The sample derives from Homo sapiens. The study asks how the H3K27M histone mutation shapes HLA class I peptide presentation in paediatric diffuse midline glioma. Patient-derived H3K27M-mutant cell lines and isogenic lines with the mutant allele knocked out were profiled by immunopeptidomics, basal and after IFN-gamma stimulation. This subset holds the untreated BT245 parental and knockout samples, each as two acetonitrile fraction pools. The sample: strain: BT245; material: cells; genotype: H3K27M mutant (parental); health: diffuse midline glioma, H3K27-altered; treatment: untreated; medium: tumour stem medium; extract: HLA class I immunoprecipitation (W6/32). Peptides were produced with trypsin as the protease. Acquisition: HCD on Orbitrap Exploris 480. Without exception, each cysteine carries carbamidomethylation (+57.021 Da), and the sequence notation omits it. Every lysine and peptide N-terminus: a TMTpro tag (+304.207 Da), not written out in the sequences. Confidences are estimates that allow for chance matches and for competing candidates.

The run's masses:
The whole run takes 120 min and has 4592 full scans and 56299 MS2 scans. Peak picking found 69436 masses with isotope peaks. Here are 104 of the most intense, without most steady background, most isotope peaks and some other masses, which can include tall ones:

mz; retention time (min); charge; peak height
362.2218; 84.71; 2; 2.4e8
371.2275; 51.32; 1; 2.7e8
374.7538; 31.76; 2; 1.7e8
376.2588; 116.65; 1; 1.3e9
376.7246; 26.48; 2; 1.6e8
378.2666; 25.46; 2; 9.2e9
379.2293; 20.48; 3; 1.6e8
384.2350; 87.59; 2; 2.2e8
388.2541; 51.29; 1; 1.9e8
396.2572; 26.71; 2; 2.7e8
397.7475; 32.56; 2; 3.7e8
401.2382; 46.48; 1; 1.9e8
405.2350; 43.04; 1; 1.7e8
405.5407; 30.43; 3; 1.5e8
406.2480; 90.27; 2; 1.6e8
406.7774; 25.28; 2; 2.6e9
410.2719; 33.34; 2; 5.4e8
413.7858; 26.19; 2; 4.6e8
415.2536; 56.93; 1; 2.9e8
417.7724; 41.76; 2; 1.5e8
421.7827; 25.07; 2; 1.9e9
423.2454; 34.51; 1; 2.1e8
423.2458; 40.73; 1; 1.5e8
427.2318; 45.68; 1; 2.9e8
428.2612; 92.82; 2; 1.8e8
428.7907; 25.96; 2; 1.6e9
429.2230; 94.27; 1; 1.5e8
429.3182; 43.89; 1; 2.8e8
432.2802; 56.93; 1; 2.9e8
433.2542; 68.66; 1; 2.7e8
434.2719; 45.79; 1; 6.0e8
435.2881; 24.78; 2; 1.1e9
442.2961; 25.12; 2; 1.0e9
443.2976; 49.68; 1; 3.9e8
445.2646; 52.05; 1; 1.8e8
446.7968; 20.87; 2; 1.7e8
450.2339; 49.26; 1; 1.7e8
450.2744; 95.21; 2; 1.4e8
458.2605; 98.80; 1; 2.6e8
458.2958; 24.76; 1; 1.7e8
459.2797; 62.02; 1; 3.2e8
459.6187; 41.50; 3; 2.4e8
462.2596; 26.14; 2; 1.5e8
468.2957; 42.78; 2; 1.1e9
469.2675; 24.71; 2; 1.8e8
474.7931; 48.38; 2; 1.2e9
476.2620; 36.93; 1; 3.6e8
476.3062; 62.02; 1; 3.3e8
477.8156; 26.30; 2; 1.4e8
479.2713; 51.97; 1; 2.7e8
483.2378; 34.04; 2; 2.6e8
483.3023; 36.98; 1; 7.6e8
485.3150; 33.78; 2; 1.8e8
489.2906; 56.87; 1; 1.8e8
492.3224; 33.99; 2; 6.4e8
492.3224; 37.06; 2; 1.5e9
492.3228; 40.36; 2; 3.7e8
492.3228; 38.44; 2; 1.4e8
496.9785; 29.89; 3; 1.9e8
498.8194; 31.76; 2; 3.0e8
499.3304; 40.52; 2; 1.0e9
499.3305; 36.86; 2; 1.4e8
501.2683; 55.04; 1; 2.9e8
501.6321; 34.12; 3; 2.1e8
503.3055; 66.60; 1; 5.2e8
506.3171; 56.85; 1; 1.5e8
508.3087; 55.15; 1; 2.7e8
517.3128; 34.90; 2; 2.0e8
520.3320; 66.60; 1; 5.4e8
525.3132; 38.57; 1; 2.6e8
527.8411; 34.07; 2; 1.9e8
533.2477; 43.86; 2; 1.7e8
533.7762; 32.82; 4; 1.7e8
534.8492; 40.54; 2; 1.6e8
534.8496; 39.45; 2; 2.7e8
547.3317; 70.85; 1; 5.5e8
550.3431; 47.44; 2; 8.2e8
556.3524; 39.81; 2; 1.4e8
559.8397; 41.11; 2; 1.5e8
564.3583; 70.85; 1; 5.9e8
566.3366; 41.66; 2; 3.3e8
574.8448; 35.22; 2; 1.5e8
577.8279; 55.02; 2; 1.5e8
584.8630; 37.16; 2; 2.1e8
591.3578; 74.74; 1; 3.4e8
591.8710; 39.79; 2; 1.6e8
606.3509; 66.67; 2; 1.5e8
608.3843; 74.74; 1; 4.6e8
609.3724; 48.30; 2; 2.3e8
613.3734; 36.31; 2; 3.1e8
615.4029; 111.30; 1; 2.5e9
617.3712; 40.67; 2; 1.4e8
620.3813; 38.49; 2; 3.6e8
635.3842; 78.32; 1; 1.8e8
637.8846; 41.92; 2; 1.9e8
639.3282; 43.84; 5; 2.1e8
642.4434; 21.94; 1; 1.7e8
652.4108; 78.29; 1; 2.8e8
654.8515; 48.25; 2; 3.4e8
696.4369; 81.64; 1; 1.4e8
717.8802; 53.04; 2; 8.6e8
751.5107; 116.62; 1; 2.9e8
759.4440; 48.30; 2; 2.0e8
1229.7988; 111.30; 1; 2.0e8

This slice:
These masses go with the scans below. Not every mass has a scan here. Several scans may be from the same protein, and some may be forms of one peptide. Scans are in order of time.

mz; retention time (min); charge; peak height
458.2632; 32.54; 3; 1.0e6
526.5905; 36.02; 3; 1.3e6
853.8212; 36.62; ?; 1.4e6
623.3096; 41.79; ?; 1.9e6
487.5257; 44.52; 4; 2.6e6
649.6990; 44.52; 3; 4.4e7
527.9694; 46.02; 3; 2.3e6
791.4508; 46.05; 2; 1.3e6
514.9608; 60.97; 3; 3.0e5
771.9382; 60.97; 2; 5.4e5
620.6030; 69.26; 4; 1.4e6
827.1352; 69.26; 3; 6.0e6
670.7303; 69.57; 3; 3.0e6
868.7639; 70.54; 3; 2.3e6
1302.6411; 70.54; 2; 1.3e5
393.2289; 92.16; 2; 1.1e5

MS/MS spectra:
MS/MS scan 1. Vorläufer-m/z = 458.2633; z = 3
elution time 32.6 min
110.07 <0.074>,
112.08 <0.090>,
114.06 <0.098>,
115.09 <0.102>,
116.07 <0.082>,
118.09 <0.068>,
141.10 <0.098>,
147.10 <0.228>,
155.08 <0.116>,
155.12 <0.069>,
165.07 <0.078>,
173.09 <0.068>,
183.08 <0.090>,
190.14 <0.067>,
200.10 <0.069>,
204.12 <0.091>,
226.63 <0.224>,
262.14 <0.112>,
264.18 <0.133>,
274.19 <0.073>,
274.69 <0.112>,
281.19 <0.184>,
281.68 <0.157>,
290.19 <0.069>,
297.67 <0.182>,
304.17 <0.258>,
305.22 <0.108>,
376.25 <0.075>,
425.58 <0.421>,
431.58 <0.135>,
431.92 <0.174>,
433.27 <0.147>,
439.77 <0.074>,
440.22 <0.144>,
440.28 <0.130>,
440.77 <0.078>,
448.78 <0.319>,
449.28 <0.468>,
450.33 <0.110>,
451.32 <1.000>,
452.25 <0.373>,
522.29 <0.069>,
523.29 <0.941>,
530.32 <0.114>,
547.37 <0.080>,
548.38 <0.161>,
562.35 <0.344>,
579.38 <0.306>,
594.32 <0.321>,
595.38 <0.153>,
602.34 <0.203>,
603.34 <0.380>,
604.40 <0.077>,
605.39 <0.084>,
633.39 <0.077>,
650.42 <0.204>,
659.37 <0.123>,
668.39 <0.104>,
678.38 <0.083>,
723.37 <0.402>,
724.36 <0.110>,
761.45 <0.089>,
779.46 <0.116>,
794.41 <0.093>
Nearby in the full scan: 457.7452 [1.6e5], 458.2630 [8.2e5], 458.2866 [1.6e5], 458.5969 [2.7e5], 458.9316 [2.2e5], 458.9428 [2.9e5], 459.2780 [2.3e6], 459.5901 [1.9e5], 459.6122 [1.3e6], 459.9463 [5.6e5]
Interpreted peaks: 451.32 y1 | 579.38 y2 | 290.19 y2 2+ | 650.42 y3 | 779.46 y4 | 452.25 b1 | 523.29 b2 | 594.32 b3 | 723.37 b4 | 794.41 b5 | 562.35 y2-NH3 | 281.68 y2-NH3 2+ | 633.39 y3-NH3 | 761.45 y4-H2O | 530.32 b3-CH4SO | 659.37 b4-CH4SO | 305.22 whole tag
Top hit: M(ox)AAEAQK
Confidence: almost certain
Close rivals: none close
Protein: Myosin-7 (MYH7, P12883) (or a close relative)

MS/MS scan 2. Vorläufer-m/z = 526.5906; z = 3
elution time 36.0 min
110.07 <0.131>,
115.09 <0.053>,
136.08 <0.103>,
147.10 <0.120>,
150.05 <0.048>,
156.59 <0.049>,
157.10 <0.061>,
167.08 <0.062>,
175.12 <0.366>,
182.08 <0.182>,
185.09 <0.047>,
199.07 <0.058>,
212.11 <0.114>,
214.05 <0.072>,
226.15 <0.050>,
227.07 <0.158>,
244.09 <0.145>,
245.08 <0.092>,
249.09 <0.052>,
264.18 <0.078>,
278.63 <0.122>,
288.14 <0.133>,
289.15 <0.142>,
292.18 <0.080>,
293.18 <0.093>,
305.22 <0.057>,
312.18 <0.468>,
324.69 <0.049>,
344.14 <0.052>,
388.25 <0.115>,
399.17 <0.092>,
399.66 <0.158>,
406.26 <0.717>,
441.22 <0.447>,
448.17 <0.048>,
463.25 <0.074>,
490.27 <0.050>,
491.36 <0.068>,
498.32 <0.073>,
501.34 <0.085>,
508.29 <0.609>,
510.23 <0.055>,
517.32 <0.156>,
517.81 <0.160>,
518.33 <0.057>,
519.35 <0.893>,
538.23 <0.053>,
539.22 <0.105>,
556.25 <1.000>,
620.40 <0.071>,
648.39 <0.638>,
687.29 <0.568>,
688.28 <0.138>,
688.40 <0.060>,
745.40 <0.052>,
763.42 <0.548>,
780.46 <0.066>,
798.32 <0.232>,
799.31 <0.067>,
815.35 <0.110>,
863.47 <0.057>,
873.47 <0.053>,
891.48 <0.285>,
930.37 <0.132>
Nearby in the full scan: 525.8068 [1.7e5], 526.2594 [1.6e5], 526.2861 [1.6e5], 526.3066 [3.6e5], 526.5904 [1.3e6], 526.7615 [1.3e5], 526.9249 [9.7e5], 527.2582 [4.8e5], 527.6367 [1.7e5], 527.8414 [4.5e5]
Interpreted peaks: 175.12 y1 | 312.18 y2 | 156.59 y2 2+ | 441.22 y3 | 556.25 y4 | 278.63 y4 2+ | 687.29 y5 | 344.14 y5 2+ | 815.35 y6 | 930.37 y7 | 406.26 b1 | 519.35 b2 | 648.39 b3 | 763.42 b4 | 891.48 b5 | 212.11 y3-H2O 2+ | 538.23 y4-H2O | 539.22 y4-NH3 | 798.32 y6-NH3 | 399.17 y6-H2O 2+ | 399.66 y6-NH3 2+ | 501.34 b2-H2O | 745.40 b4-H2O | 620.40 a3 | 863.47 a5 | 227.07 int. ED-H2O | 244.09 int. DQ | 245.08 int. ED | 110.07 imm H | 305.22 whole tag | 799.31 y6-NH3 13C
Top hit: TLEDQMN(deam)EHR
Confidence: almost certain
Close rivals: none close
Protein: Myosin-7 (MYH7, P12883)

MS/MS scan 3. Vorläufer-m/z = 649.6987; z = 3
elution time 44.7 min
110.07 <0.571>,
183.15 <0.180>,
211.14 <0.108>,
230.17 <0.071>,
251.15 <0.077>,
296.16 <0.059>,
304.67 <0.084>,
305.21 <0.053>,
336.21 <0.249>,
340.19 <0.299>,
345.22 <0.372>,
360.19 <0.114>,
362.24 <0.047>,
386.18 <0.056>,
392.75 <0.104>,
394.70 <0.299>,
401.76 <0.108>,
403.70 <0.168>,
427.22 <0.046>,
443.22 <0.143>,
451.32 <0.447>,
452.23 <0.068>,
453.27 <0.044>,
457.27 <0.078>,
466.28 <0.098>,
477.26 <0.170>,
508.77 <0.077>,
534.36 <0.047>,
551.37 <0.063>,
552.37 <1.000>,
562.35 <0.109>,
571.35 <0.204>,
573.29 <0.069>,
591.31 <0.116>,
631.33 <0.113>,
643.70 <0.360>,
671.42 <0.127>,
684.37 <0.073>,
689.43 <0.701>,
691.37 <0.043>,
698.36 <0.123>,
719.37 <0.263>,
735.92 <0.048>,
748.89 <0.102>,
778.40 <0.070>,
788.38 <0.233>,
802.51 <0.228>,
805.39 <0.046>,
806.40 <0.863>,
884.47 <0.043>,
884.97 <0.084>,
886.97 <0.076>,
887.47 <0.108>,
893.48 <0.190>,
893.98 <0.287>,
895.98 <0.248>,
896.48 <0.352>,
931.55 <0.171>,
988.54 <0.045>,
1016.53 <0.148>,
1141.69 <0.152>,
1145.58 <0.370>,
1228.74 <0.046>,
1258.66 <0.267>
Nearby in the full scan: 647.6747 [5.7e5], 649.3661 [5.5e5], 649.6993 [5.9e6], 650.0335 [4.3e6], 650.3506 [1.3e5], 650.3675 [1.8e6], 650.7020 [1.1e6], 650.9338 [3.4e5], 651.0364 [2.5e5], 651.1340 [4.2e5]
Interpreted peaks: 451.32 y1 | 552.37 y2 | 689.43 y3 | 345.22 y3 2+ | 802.51 y4 | 401.76 y4 2+ | 931.55 y5 | 466.28 y5 2+ | 362.24 b1 | 1016.53 b7 | 1145.58 b8 | 1258.66 b9 | 698.36 b10 2+ | 748.89 b11 2+ | 534.36 y2-H2O | 671.42 y3-H2O | 336.21 y3-H2O 2+ | 392.75 y4-H2O 2+ | 457.27 y5-H2O 2+ | 988.54 a7 | 643.70 p-H2O 3+ | 251.15 int. LH | 110.07 imm H | 305.21 whole tag
Top hit: GENQSPVELHTK
Confidence: almost certain
Close rivals: none close
Protein: Carbonic anhydrase 3 (CA3, P07451)

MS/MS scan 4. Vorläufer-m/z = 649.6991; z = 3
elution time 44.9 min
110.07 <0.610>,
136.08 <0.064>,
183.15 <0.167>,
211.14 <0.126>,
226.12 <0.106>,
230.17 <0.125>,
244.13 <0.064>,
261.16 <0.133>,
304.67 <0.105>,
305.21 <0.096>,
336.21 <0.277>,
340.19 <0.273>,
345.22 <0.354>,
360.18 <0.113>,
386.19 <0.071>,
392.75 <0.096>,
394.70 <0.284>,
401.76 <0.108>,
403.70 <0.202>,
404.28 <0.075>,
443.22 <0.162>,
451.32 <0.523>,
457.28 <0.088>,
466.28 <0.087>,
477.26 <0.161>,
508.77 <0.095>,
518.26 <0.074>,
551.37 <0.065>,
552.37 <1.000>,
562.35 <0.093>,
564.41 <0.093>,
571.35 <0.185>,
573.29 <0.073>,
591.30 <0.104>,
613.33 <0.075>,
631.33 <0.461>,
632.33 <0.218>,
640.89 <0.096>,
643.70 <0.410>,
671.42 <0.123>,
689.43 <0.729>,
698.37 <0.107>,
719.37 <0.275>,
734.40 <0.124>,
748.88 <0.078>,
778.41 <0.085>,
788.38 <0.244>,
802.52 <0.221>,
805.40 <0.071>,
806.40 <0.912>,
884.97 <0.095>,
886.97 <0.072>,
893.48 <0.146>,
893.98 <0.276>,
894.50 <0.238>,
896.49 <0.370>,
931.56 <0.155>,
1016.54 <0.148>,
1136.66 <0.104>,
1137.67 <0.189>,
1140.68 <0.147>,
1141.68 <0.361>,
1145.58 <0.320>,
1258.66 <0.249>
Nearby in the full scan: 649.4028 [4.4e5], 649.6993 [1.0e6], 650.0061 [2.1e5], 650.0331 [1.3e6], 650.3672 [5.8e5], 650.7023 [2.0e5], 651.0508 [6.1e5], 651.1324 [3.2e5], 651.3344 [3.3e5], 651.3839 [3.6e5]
The same precursor as scan 3 and at about the same time. Recurring here: that scan's y1, y2, y3, y3 2+, y4, y4 2+, y5 and y5 2+.
Interpreted peaks: 451.32 y1 | 552.37 y2 | 689.43 y3 | 345.22 y3 2+ | 802.52 y4 | 401.76 y4 2+ | 931.56 y5 | 466.28 y5 2+ | 1016.54 b7 | 1145.58 b8 | 1258.66 b9 | 698.37 b10 2+ | 748.88 b11 2+ | 671.42 y3-H2O | 336.21 y3-H2O 2+ | 392.75 y4-H2O 2+ | 457.28 y5-H2O 2+ | 643.70 p-H2O 3+ | 110.07 imm H | 305.21 whole tag
Top hit: GENQSPVELHTK
Confidence: highly likely
Close rivals: none close
Protein: Carbonic anhydrase 3 (CA3, P07451)

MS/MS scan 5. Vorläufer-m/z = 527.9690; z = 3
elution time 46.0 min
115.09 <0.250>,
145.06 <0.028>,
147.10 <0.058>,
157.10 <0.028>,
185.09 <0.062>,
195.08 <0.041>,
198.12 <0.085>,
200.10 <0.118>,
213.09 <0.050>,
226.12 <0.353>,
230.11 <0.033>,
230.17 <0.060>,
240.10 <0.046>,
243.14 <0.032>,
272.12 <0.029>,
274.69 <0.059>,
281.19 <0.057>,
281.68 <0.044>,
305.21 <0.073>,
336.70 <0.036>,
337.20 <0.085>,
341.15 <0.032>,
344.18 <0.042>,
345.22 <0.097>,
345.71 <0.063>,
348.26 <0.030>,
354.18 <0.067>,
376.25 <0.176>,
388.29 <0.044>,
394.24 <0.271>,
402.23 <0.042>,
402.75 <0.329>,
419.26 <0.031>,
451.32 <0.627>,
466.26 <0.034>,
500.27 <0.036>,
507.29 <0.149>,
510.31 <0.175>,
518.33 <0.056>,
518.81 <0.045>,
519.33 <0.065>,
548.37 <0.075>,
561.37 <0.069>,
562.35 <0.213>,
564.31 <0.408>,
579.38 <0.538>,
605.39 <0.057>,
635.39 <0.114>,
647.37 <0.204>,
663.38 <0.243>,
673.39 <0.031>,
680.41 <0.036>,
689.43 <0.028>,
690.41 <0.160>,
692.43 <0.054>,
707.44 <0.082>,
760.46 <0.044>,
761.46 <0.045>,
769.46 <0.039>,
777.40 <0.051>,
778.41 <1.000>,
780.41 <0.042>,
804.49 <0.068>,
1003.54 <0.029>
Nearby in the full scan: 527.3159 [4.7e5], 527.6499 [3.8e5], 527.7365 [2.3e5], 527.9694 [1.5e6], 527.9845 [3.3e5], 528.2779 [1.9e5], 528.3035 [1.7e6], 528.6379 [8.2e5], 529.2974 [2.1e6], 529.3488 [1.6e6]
Interpreted peaks: 451.32 y1 | 579.38 y2 | 707.44 y3 | 804.49 y4 | 402.75 y4 2+ | 376.25 b1 | 507.29 b2 | 564.31 b3 | 663.38 b4 | 778.41 b5 | 561.37 y2-H2O | 562.35 y2-NH3 | 281.68 y2-NH3 2+ | 689.43 y3-H2O | 690.41 y3-NH3 | 394.24 y4-NH3 2+ | 348.26 a1 | 635.39 a4 | 157.10 int. GV | 185.09 int. DP-CO | 198.12 int. PQ-CO | 213.09 int. DP | 226.12 int. PQ | 272.12 int. GVD | 341.15 int. DPQ | 354.18 int. PQQ | 305.21 whole tag
Top hit: AMGVDPQQK
Confidence: almost certain
Close rivals: none close
Protein: Myozenin-1 (MYOZ1, Q9NP98)

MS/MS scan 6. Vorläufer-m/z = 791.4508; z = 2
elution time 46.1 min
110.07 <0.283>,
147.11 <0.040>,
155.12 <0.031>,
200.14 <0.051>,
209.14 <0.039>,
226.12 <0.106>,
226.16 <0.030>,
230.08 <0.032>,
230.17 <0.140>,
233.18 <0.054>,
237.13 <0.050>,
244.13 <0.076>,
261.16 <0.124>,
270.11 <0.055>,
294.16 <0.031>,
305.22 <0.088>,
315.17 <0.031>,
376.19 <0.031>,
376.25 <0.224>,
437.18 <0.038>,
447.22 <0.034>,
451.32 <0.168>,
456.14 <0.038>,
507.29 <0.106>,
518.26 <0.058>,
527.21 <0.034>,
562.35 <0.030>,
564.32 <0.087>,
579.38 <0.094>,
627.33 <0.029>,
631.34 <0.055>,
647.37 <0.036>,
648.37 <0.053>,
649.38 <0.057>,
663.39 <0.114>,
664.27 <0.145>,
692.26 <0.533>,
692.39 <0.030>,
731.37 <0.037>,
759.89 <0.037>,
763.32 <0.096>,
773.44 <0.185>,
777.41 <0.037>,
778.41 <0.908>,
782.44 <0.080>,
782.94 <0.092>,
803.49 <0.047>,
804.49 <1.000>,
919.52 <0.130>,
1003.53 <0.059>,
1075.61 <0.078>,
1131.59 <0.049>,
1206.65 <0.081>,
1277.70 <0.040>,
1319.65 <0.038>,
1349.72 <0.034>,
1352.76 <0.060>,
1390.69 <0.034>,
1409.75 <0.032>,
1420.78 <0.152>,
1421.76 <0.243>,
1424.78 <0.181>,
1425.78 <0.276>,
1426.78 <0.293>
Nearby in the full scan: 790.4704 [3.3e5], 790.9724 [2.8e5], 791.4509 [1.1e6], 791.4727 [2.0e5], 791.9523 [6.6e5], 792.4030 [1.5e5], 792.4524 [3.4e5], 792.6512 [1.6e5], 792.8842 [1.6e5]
The same neutral mass as scan 5, in a different charge state and at about the same time. Shared peaks include that scan's b1, b2, b3, b4, b5, y1, y2 and y4.
Interpreted peaks: 451.32 y1 | 579.38 y2 | 804.49 y4 | 919.52 y5 | 1075.61 y7 | 1206.65 y8 | 376.25 b1 | 507.29 b2 | 564.32 b3 | 663.39 b4 | 778.41 b5 | 1003.53 b7 | 1131.59 b8 | 562.35 y2-NH3 | 782.44 p-H2O 2+ | 782.94 p-NH3 2+ | 226.12 int. PQ | 305.22 whole tag
Top hit: AMGVDPQQK
Confidence: almost certain
Close rivals: none close
Protein: Myozenin-1 (MYOZ1, Q9NP98)

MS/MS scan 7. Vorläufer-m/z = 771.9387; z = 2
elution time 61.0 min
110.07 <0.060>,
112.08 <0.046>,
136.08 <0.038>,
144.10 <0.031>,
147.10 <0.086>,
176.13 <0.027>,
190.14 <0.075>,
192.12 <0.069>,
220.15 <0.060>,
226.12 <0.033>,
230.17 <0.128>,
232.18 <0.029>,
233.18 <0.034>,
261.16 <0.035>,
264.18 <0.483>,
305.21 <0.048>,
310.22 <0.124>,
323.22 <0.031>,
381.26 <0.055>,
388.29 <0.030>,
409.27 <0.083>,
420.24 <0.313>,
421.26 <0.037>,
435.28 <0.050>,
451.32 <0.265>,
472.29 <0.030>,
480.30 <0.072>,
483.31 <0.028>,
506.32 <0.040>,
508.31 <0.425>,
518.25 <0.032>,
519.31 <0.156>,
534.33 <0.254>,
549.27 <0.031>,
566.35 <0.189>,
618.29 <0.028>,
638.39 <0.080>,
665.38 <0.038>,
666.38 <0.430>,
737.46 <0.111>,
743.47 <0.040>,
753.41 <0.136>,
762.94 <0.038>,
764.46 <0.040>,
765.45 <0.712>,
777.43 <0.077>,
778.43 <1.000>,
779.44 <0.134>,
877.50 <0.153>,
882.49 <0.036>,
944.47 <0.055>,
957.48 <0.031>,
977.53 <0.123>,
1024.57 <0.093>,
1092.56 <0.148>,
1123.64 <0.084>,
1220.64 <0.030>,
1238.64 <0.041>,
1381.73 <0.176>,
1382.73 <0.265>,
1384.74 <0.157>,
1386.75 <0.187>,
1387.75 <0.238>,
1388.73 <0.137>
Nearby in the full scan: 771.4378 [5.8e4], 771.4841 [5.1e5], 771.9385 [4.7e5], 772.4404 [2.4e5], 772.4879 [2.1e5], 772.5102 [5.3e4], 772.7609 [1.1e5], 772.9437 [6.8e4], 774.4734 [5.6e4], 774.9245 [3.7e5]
Interpreted peaks: 451.32 y1 | 566.35 y2 | 778.43 y4 | 877.50 y5 | 1024.57 y6 | 1123.64 y7 | 420.24 b1 | 519.31 b2 | 666.38 b3 | 765.45 b4 | 977.53 b6 | 1092.56 b7 | 638.39 a3 | 737.46 a4 | 762.94 p-H2O 2+ | 305.21 whole tag | 779.44 y4 13C
Top hit: DVFVPDDK
Confidence: almost certain
Close rivals: none close
Protein: Myosin-7 (MYH7, P12883)

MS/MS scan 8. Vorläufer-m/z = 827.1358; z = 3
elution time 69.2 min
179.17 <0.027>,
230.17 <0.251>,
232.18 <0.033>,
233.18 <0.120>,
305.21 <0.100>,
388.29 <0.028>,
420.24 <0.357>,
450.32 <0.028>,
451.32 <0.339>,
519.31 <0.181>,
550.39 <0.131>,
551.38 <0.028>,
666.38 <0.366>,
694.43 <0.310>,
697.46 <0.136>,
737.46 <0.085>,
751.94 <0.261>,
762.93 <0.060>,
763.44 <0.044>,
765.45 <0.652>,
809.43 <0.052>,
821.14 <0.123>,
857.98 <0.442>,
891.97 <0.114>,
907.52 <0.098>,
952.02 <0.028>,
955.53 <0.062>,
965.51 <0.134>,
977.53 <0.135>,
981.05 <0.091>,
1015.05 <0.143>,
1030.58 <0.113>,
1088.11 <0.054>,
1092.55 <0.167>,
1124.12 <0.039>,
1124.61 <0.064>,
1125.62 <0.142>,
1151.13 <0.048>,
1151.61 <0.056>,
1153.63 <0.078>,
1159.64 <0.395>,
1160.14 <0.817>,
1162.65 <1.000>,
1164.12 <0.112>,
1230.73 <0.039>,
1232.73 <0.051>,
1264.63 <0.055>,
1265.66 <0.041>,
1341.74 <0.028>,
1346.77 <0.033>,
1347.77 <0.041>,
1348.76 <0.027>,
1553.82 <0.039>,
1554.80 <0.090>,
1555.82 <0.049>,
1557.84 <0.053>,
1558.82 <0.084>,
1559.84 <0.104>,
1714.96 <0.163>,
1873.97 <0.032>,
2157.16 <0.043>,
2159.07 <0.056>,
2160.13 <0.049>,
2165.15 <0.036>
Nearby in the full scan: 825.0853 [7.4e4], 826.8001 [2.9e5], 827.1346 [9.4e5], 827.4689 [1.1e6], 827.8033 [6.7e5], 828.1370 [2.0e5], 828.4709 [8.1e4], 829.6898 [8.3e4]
Relative to scan 7, the neutral mass is about 936.52 Da heavier. The peaks in common include scan 7's b1, b2, b3, b4, b6, b7 and y1. Shifted by that mass: that scan's y4 to 1714.96 (y9 here).
Interpreted peaks: 451.32 y1 | 550.39 y2 | 697.46 y3 | 955.53 y5 | 694.43 y6 2+ | 751.94 y7 2+ | 1714.96 y9 | 857.98 y9 2+ | 907.52 y10 2+ | 981.05 y11 2+ | 1030.58 y12 2+ | 420.24 b1 | 519.31 b2 | 666.38 b3 | 765.45 b4 | 977.53 b6 | 1092.55 b7 | 762.93 b8 2+ | 891.97 b10 2+ | 965.51 b11 2+ | 1015.05 b12 2+ | 737.46 a4 | 821.14 p-H2O 3+ | 305.21 whole tag | 551.38 y2 13C
Top hit: DVFVPDDKQ(deam)EFVK
Confidence: highly likely
Close rivals: none close
Protein: Myosin-7 (MYH7, P12883)

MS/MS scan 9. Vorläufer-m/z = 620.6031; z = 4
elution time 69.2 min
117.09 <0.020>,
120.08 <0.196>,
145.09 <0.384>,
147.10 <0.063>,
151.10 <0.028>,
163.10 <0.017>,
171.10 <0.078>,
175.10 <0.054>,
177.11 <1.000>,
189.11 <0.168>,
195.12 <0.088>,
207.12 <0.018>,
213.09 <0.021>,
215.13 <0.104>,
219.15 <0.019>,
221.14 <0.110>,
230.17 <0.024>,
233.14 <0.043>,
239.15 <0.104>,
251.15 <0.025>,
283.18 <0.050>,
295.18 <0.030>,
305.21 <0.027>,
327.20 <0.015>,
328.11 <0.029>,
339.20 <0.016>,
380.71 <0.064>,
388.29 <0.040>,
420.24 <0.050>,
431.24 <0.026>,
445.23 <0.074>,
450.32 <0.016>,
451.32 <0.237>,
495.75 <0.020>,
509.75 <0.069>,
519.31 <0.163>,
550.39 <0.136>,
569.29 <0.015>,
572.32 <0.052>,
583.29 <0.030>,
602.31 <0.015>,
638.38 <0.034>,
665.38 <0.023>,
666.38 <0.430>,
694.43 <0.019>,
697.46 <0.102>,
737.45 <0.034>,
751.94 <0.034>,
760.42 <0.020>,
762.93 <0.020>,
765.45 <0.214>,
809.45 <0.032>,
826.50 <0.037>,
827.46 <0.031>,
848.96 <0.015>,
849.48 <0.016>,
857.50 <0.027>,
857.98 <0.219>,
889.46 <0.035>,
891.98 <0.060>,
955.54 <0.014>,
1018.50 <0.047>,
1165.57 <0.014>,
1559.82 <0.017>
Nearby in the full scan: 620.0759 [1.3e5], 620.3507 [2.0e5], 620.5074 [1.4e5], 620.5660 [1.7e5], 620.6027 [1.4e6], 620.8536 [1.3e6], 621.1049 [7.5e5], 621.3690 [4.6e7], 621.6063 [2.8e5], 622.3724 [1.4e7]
The same neutral mass as scan 8, in a different charge state and at about the same time. The peaks in common include scan 8's b10 2+, y1, y2, y3, y5, y6 2+, y7 2+ and y9 2+.
Interpreted peaks: 451.32 y1 | 550.39 y2 | 697.46 y3 | 826.50 y4 | 955.54 y5 | 694.43 y6 2+ | 751.94 y7 2+ | 809.45 y8 2+ | 857.98 y9 2+ | 572.32 y9 3+ | 420.24 b1 | 519.31 b2 | 666.38 b3 | 765.45 b4 | 762.93 b8 2+ | 827.46 b9 2+ | 891.98 b10 2+ | 638.38 a3 | 737.45 a4 | 213.09 int. PD | 328.11 int. PDD | 760.42 int. PDDK | 889.46 int. PDDKQ(deam) | 1018.50 int. PDDKQ(deam)E | 120.08 imm F | 305.21 whole tag
Top hit: DVFVPDDKQ(deam)EFVK
Confidence: almost certain
Close rivals: none close
Protein: Myosin-7 (MYH7, P12883)

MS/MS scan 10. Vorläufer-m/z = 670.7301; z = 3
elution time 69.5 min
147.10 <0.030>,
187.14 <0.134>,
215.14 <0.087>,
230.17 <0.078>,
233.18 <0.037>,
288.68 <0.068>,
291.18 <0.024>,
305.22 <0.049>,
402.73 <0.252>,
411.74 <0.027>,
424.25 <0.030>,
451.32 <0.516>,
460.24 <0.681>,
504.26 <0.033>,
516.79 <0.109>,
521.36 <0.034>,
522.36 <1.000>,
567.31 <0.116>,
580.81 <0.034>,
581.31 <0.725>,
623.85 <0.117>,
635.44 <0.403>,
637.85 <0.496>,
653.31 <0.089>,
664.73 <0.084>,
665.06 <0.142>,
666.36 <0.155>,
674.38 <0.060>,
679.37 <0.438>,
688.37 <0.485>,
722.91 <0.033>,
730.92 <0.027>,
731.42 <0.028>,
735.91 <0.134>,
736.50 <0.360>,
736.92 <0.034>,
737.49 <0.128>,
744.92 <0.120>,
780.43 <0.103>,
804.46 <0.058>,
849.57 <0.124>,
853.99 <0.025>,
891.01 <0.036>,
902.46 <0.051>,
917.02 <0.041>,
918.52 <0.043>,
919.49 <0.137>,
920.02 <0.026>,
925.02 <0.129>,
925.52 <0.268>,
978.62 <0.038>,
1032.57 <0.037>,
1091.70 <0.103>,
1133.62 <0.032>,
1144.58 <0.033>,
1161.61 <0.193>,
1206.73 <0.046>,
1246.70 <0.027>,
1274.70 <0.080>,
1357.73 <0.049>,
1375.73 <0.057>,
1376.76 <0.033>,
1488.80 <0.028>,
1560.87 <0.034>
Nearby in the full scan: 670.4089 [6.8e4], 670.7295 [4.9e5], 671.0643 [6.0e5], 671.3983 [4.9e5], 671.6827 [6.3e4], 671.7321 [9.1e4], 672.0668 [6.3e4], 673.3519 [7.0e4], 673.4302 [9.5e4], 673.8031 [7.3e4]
Interpreted peaks: 451.32 y1 | 522.36 y2 | 635.44 y3 | 849.57 y5 | 978.62 y6 | 1091.70 y7 | 1206.73 y8 | 288.68 b2 2+ | 804.46 b4 | 402.73 b4 2+ | 919.49 b5 | 460.24 b5 2+ | 1032.57 b6 | 516.79 b6 2+ | 1161.61 b7 | 581.31 b7 2+ | 1274.70 b8 | 637.85 b8 2+ | 1375.73 b9 | 688.37 b9 2+ | 744.92 b10 2+ | 780.43 b11 2+ | 902.46 b5-NH3 | 1144.58 b7-NH3 | 1357.73 b9-H2O | 679.37 b9-H2O 2+ | 735.91 b10-H2O 2+ | 1133.62 a7 | 1246.70 a8 | 664.73 p-H2O 3+ | 665.06 p-NH3 3+ | 187.14 int. LT-CO | 215.14 int. LT | 305.22 whole tag | 1376.76 b9 13C
Top hit: RDIDDLELTLAK
Confidence: almost certain
Close rivals: none close
Protein: Myosin-7 (MYH7, P12883)

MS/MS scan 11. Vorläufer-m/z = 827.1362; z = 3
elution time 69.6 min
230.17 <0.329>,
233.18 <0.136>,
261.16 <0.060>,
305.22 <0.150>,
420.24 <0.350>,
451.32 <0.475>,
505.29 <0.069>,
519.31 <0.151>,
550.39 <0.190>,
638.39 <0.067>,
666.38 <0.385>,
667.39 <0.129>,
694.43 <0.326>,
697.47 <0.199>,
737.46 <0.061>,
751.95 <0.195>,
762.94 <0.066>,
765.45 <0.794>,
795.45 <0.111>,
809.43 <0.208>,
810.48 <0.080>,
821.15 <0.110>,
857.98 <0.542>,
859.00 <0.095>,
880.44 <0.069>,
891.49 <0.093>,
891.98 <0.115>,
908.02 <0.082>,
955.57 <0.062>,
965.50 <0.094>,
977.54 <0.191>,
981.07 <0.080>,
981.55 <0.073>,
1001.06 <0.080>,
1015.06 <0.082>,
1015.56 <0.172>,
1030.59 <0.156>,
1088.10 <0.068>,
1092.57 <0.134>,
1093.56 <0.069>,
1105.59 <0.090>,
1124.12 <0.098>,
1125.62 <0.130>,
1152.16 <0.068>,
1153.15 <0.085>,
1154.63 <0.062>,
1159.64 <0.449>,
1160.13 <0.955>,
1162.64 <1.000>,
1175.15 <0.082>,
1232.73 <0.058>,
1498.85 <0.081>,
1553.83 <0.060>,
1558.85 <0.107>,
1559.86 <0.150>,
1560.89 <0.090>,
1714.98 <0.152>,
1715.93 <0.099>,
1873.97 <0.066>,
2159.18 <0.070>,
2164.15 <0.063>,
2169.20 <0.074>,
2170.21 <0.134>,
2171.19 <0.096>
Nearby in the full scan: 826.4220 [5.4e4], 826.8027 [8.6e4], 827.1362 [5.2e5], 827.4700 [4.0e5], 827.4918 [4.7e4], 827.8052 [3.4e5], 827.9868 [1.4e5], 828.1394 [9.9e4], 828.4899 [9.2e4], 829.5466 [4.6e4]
Same precursor as scan 8 and at about the same time. Recurring here: that scan's y2, y3, y6 2+, y7 2+, y9, y9 2+, y11 2+ and y12 2+.
Interpreted peaks: 451.32 y1 | 550.39 y2 | 697.47 y3 | 955.57 y5 | 694.43 y6 2+ | 751.95 y7 2+ | 809.43 y8 2+ | 1714.98 y9 | 857.98 y9 2+ | 981.07 y11 2+ | 1030.59 y12 2+ | 420.24 b1 | 519.31 b2 | 666.38 b3 | 765.45 b4 | 977.54 b6 | 1092.57 b7 | 762.94 b8 2+ | 891.98 b10 2+ | 965.50 b11 2+ | 1015.06 b12 2+ | 638.39 a3 | 737.46 a4 | 821.15 p-H2O 3+ | 305.22 whole tag | 667.39 b3 13C | 1015.56 b12 2+ 13C
Top hit: DVFVPDDKQ(deam)EFVK
Confidence: highly likely
Close rivals: none close
Protein: Myosin-7 (MYH7, P12883)

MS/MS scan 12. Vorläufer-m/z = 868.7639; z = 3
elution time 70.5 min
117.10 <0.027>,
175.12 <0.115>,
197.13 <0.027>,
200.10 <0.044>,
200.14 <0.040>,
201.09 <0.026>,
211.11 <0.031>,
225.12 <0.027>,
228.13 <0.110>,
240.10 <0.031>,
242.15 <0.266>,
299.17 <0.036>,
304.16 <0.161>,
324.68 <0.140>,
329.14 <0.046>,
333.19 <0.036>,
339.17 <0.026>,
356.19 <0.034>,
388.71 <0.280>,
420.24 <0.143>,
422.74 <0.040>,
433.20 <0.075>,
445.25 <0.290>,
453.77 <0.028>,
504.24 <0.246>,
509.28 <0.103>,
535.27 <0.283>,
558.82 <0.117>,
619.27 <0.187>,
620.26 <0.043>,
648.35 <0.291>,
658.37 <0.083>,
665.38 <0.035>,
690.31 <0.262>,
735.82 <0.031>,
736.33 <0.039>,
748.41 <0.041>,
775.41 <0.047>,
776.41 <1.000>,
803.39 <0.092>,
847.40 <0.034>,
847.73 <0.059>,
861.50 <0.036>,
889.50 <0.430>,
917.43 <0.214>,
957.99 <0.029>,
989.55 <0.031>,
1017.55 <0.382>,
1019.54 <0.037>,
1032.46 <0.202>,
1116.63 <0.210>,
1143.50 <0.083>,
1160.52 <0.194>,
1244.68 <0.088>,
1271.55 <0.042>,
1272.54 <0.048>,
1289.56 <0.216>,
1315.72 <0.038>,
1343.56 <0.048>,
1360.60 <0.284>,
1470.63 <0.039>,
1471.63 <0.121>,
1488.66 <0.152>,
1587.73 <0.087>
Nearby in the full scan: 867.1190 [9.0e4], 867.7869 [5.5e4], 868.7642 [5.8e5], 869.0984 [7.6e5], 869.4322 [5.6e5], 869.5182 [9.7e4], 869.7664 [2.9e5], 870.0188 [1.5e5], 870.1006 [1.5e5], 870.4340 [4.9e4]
Interpreted peaks: 175.12 y1 | 304.16 y2 | 433.20 y3 | 504.24 y4 | 619.27 y5 | 690.31 y6 | 803.39 y7 | 917.43 y8 | 1032.46 y9 | 1160.52 y10 | 1289.56 y11 | 1360.60 y12 | 1488.66 y13 | 1587.73 y14 | 420.24 b1 | 535.27 b2 | 648.35 b3 | 776.41 b4 | 889.50 b5 | 1017.55 b6 | 1116.63 b7 | 1244.68 b8 | 1315.72 b9 | 1143.50 y10-NH3 | 1271.55 y11-H2O | 1272.54 y11-NH3 | 1343.56 y12-NH3 | 1471.63 y13-NH3 | 735.82 y13-H2O 2+ | 748.41 a4 | 861.50 a5 | 989.55 a6 | 200.10 int. QA | 200.14 int. QV-CO | 201.09 int. AE | 228.13 int. QV | 242.15 int. LQ | 299.17 int. VQA | 329.14 int. QAE | 356.19 int. QVQ | 620.26 y5 13C | 736.33 y13-H2O 2+ 13C
Top hit: N(deam)DLQLQVQAEQDNLADAEER
Confidence: almost certain
Close rivals: none close
Protein: Myosin-7 (MYH7, P12883)

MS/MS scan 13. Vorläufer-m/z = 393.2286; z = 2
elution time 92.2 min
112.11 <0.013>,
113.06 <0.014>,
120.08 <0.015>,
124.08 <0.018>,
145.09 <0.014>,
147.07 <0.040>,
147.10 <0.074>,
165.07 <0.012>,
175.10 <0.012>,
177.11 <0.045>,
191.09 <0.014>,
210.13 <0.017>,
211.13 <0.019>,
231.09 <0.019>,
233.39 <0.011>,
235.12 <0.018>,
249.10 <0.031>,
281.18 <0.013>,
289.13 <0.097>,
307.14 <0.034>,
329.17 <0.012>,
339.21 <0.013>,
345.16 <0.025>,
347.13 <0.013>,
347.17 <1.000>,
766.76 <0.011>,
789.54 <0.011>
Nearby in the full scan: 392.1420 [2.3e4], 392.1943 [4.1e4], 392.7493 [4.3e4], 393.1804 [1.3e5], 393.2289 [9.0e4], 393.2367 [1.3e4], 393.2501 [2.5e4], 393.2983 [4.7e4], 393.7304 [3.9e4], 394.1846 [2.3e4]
Interpreted peaks: none made
Top hit: no confident match

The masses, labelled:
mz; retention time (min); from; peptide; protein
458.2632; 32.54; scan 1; M(ox)AAEAQK; MYH7 (or a close relative)
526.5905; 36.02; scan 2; TLEDQMN(deam)EHR; MYH7
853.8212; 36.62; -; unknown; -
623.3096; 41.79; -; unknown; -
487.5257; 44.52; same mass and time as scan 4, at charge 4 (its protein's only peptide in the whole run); GENQSPVELHTK; CA3 (rests on one peptide)
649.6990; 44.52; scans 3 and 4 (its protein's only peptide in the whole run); GENQSPVELHTK; CA3 (rests on one peptide)
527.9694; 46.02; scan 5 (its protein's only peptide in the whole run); AMGVDPQQK; MYOZ1 (rests on one peptide)
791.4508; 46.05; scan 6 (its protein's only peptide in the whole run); AMGVDPQQK; MYOZ1 (rests on one peptide)
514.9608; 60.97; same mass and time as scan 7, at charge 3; DVFVPDDK; MYH7
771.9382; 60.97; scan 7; DVFVPDDK; MYH7
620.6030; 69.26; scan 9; DVFVPDDKQ(deam)EFVK; MYH7
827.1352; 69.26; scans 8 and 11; DVFVPDDKQ(deam)EFVK; MYH7
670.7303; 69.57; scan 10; RDIDDLELTLAK; MYH7
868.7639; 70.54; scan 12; N(deam)DLQLQVQAEQDNLADAEER; MYH7
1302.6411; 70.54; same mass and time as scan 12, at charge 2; N(deam)DLQLQVQAEQDNLADAEER; MYH7
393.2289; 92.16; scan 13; unknown; -

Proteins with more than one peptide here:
- Scans 1, 2, 7, 8, 9, 10, 11 and 12: 6 peptides of Myosin-7 (MYH7, P12883). These scans cover residues 36-48, 885-904, 952-963, 1251-1260 and 1635-1641 of its 1935 residues. 1 of the peptides could also come from a close relative.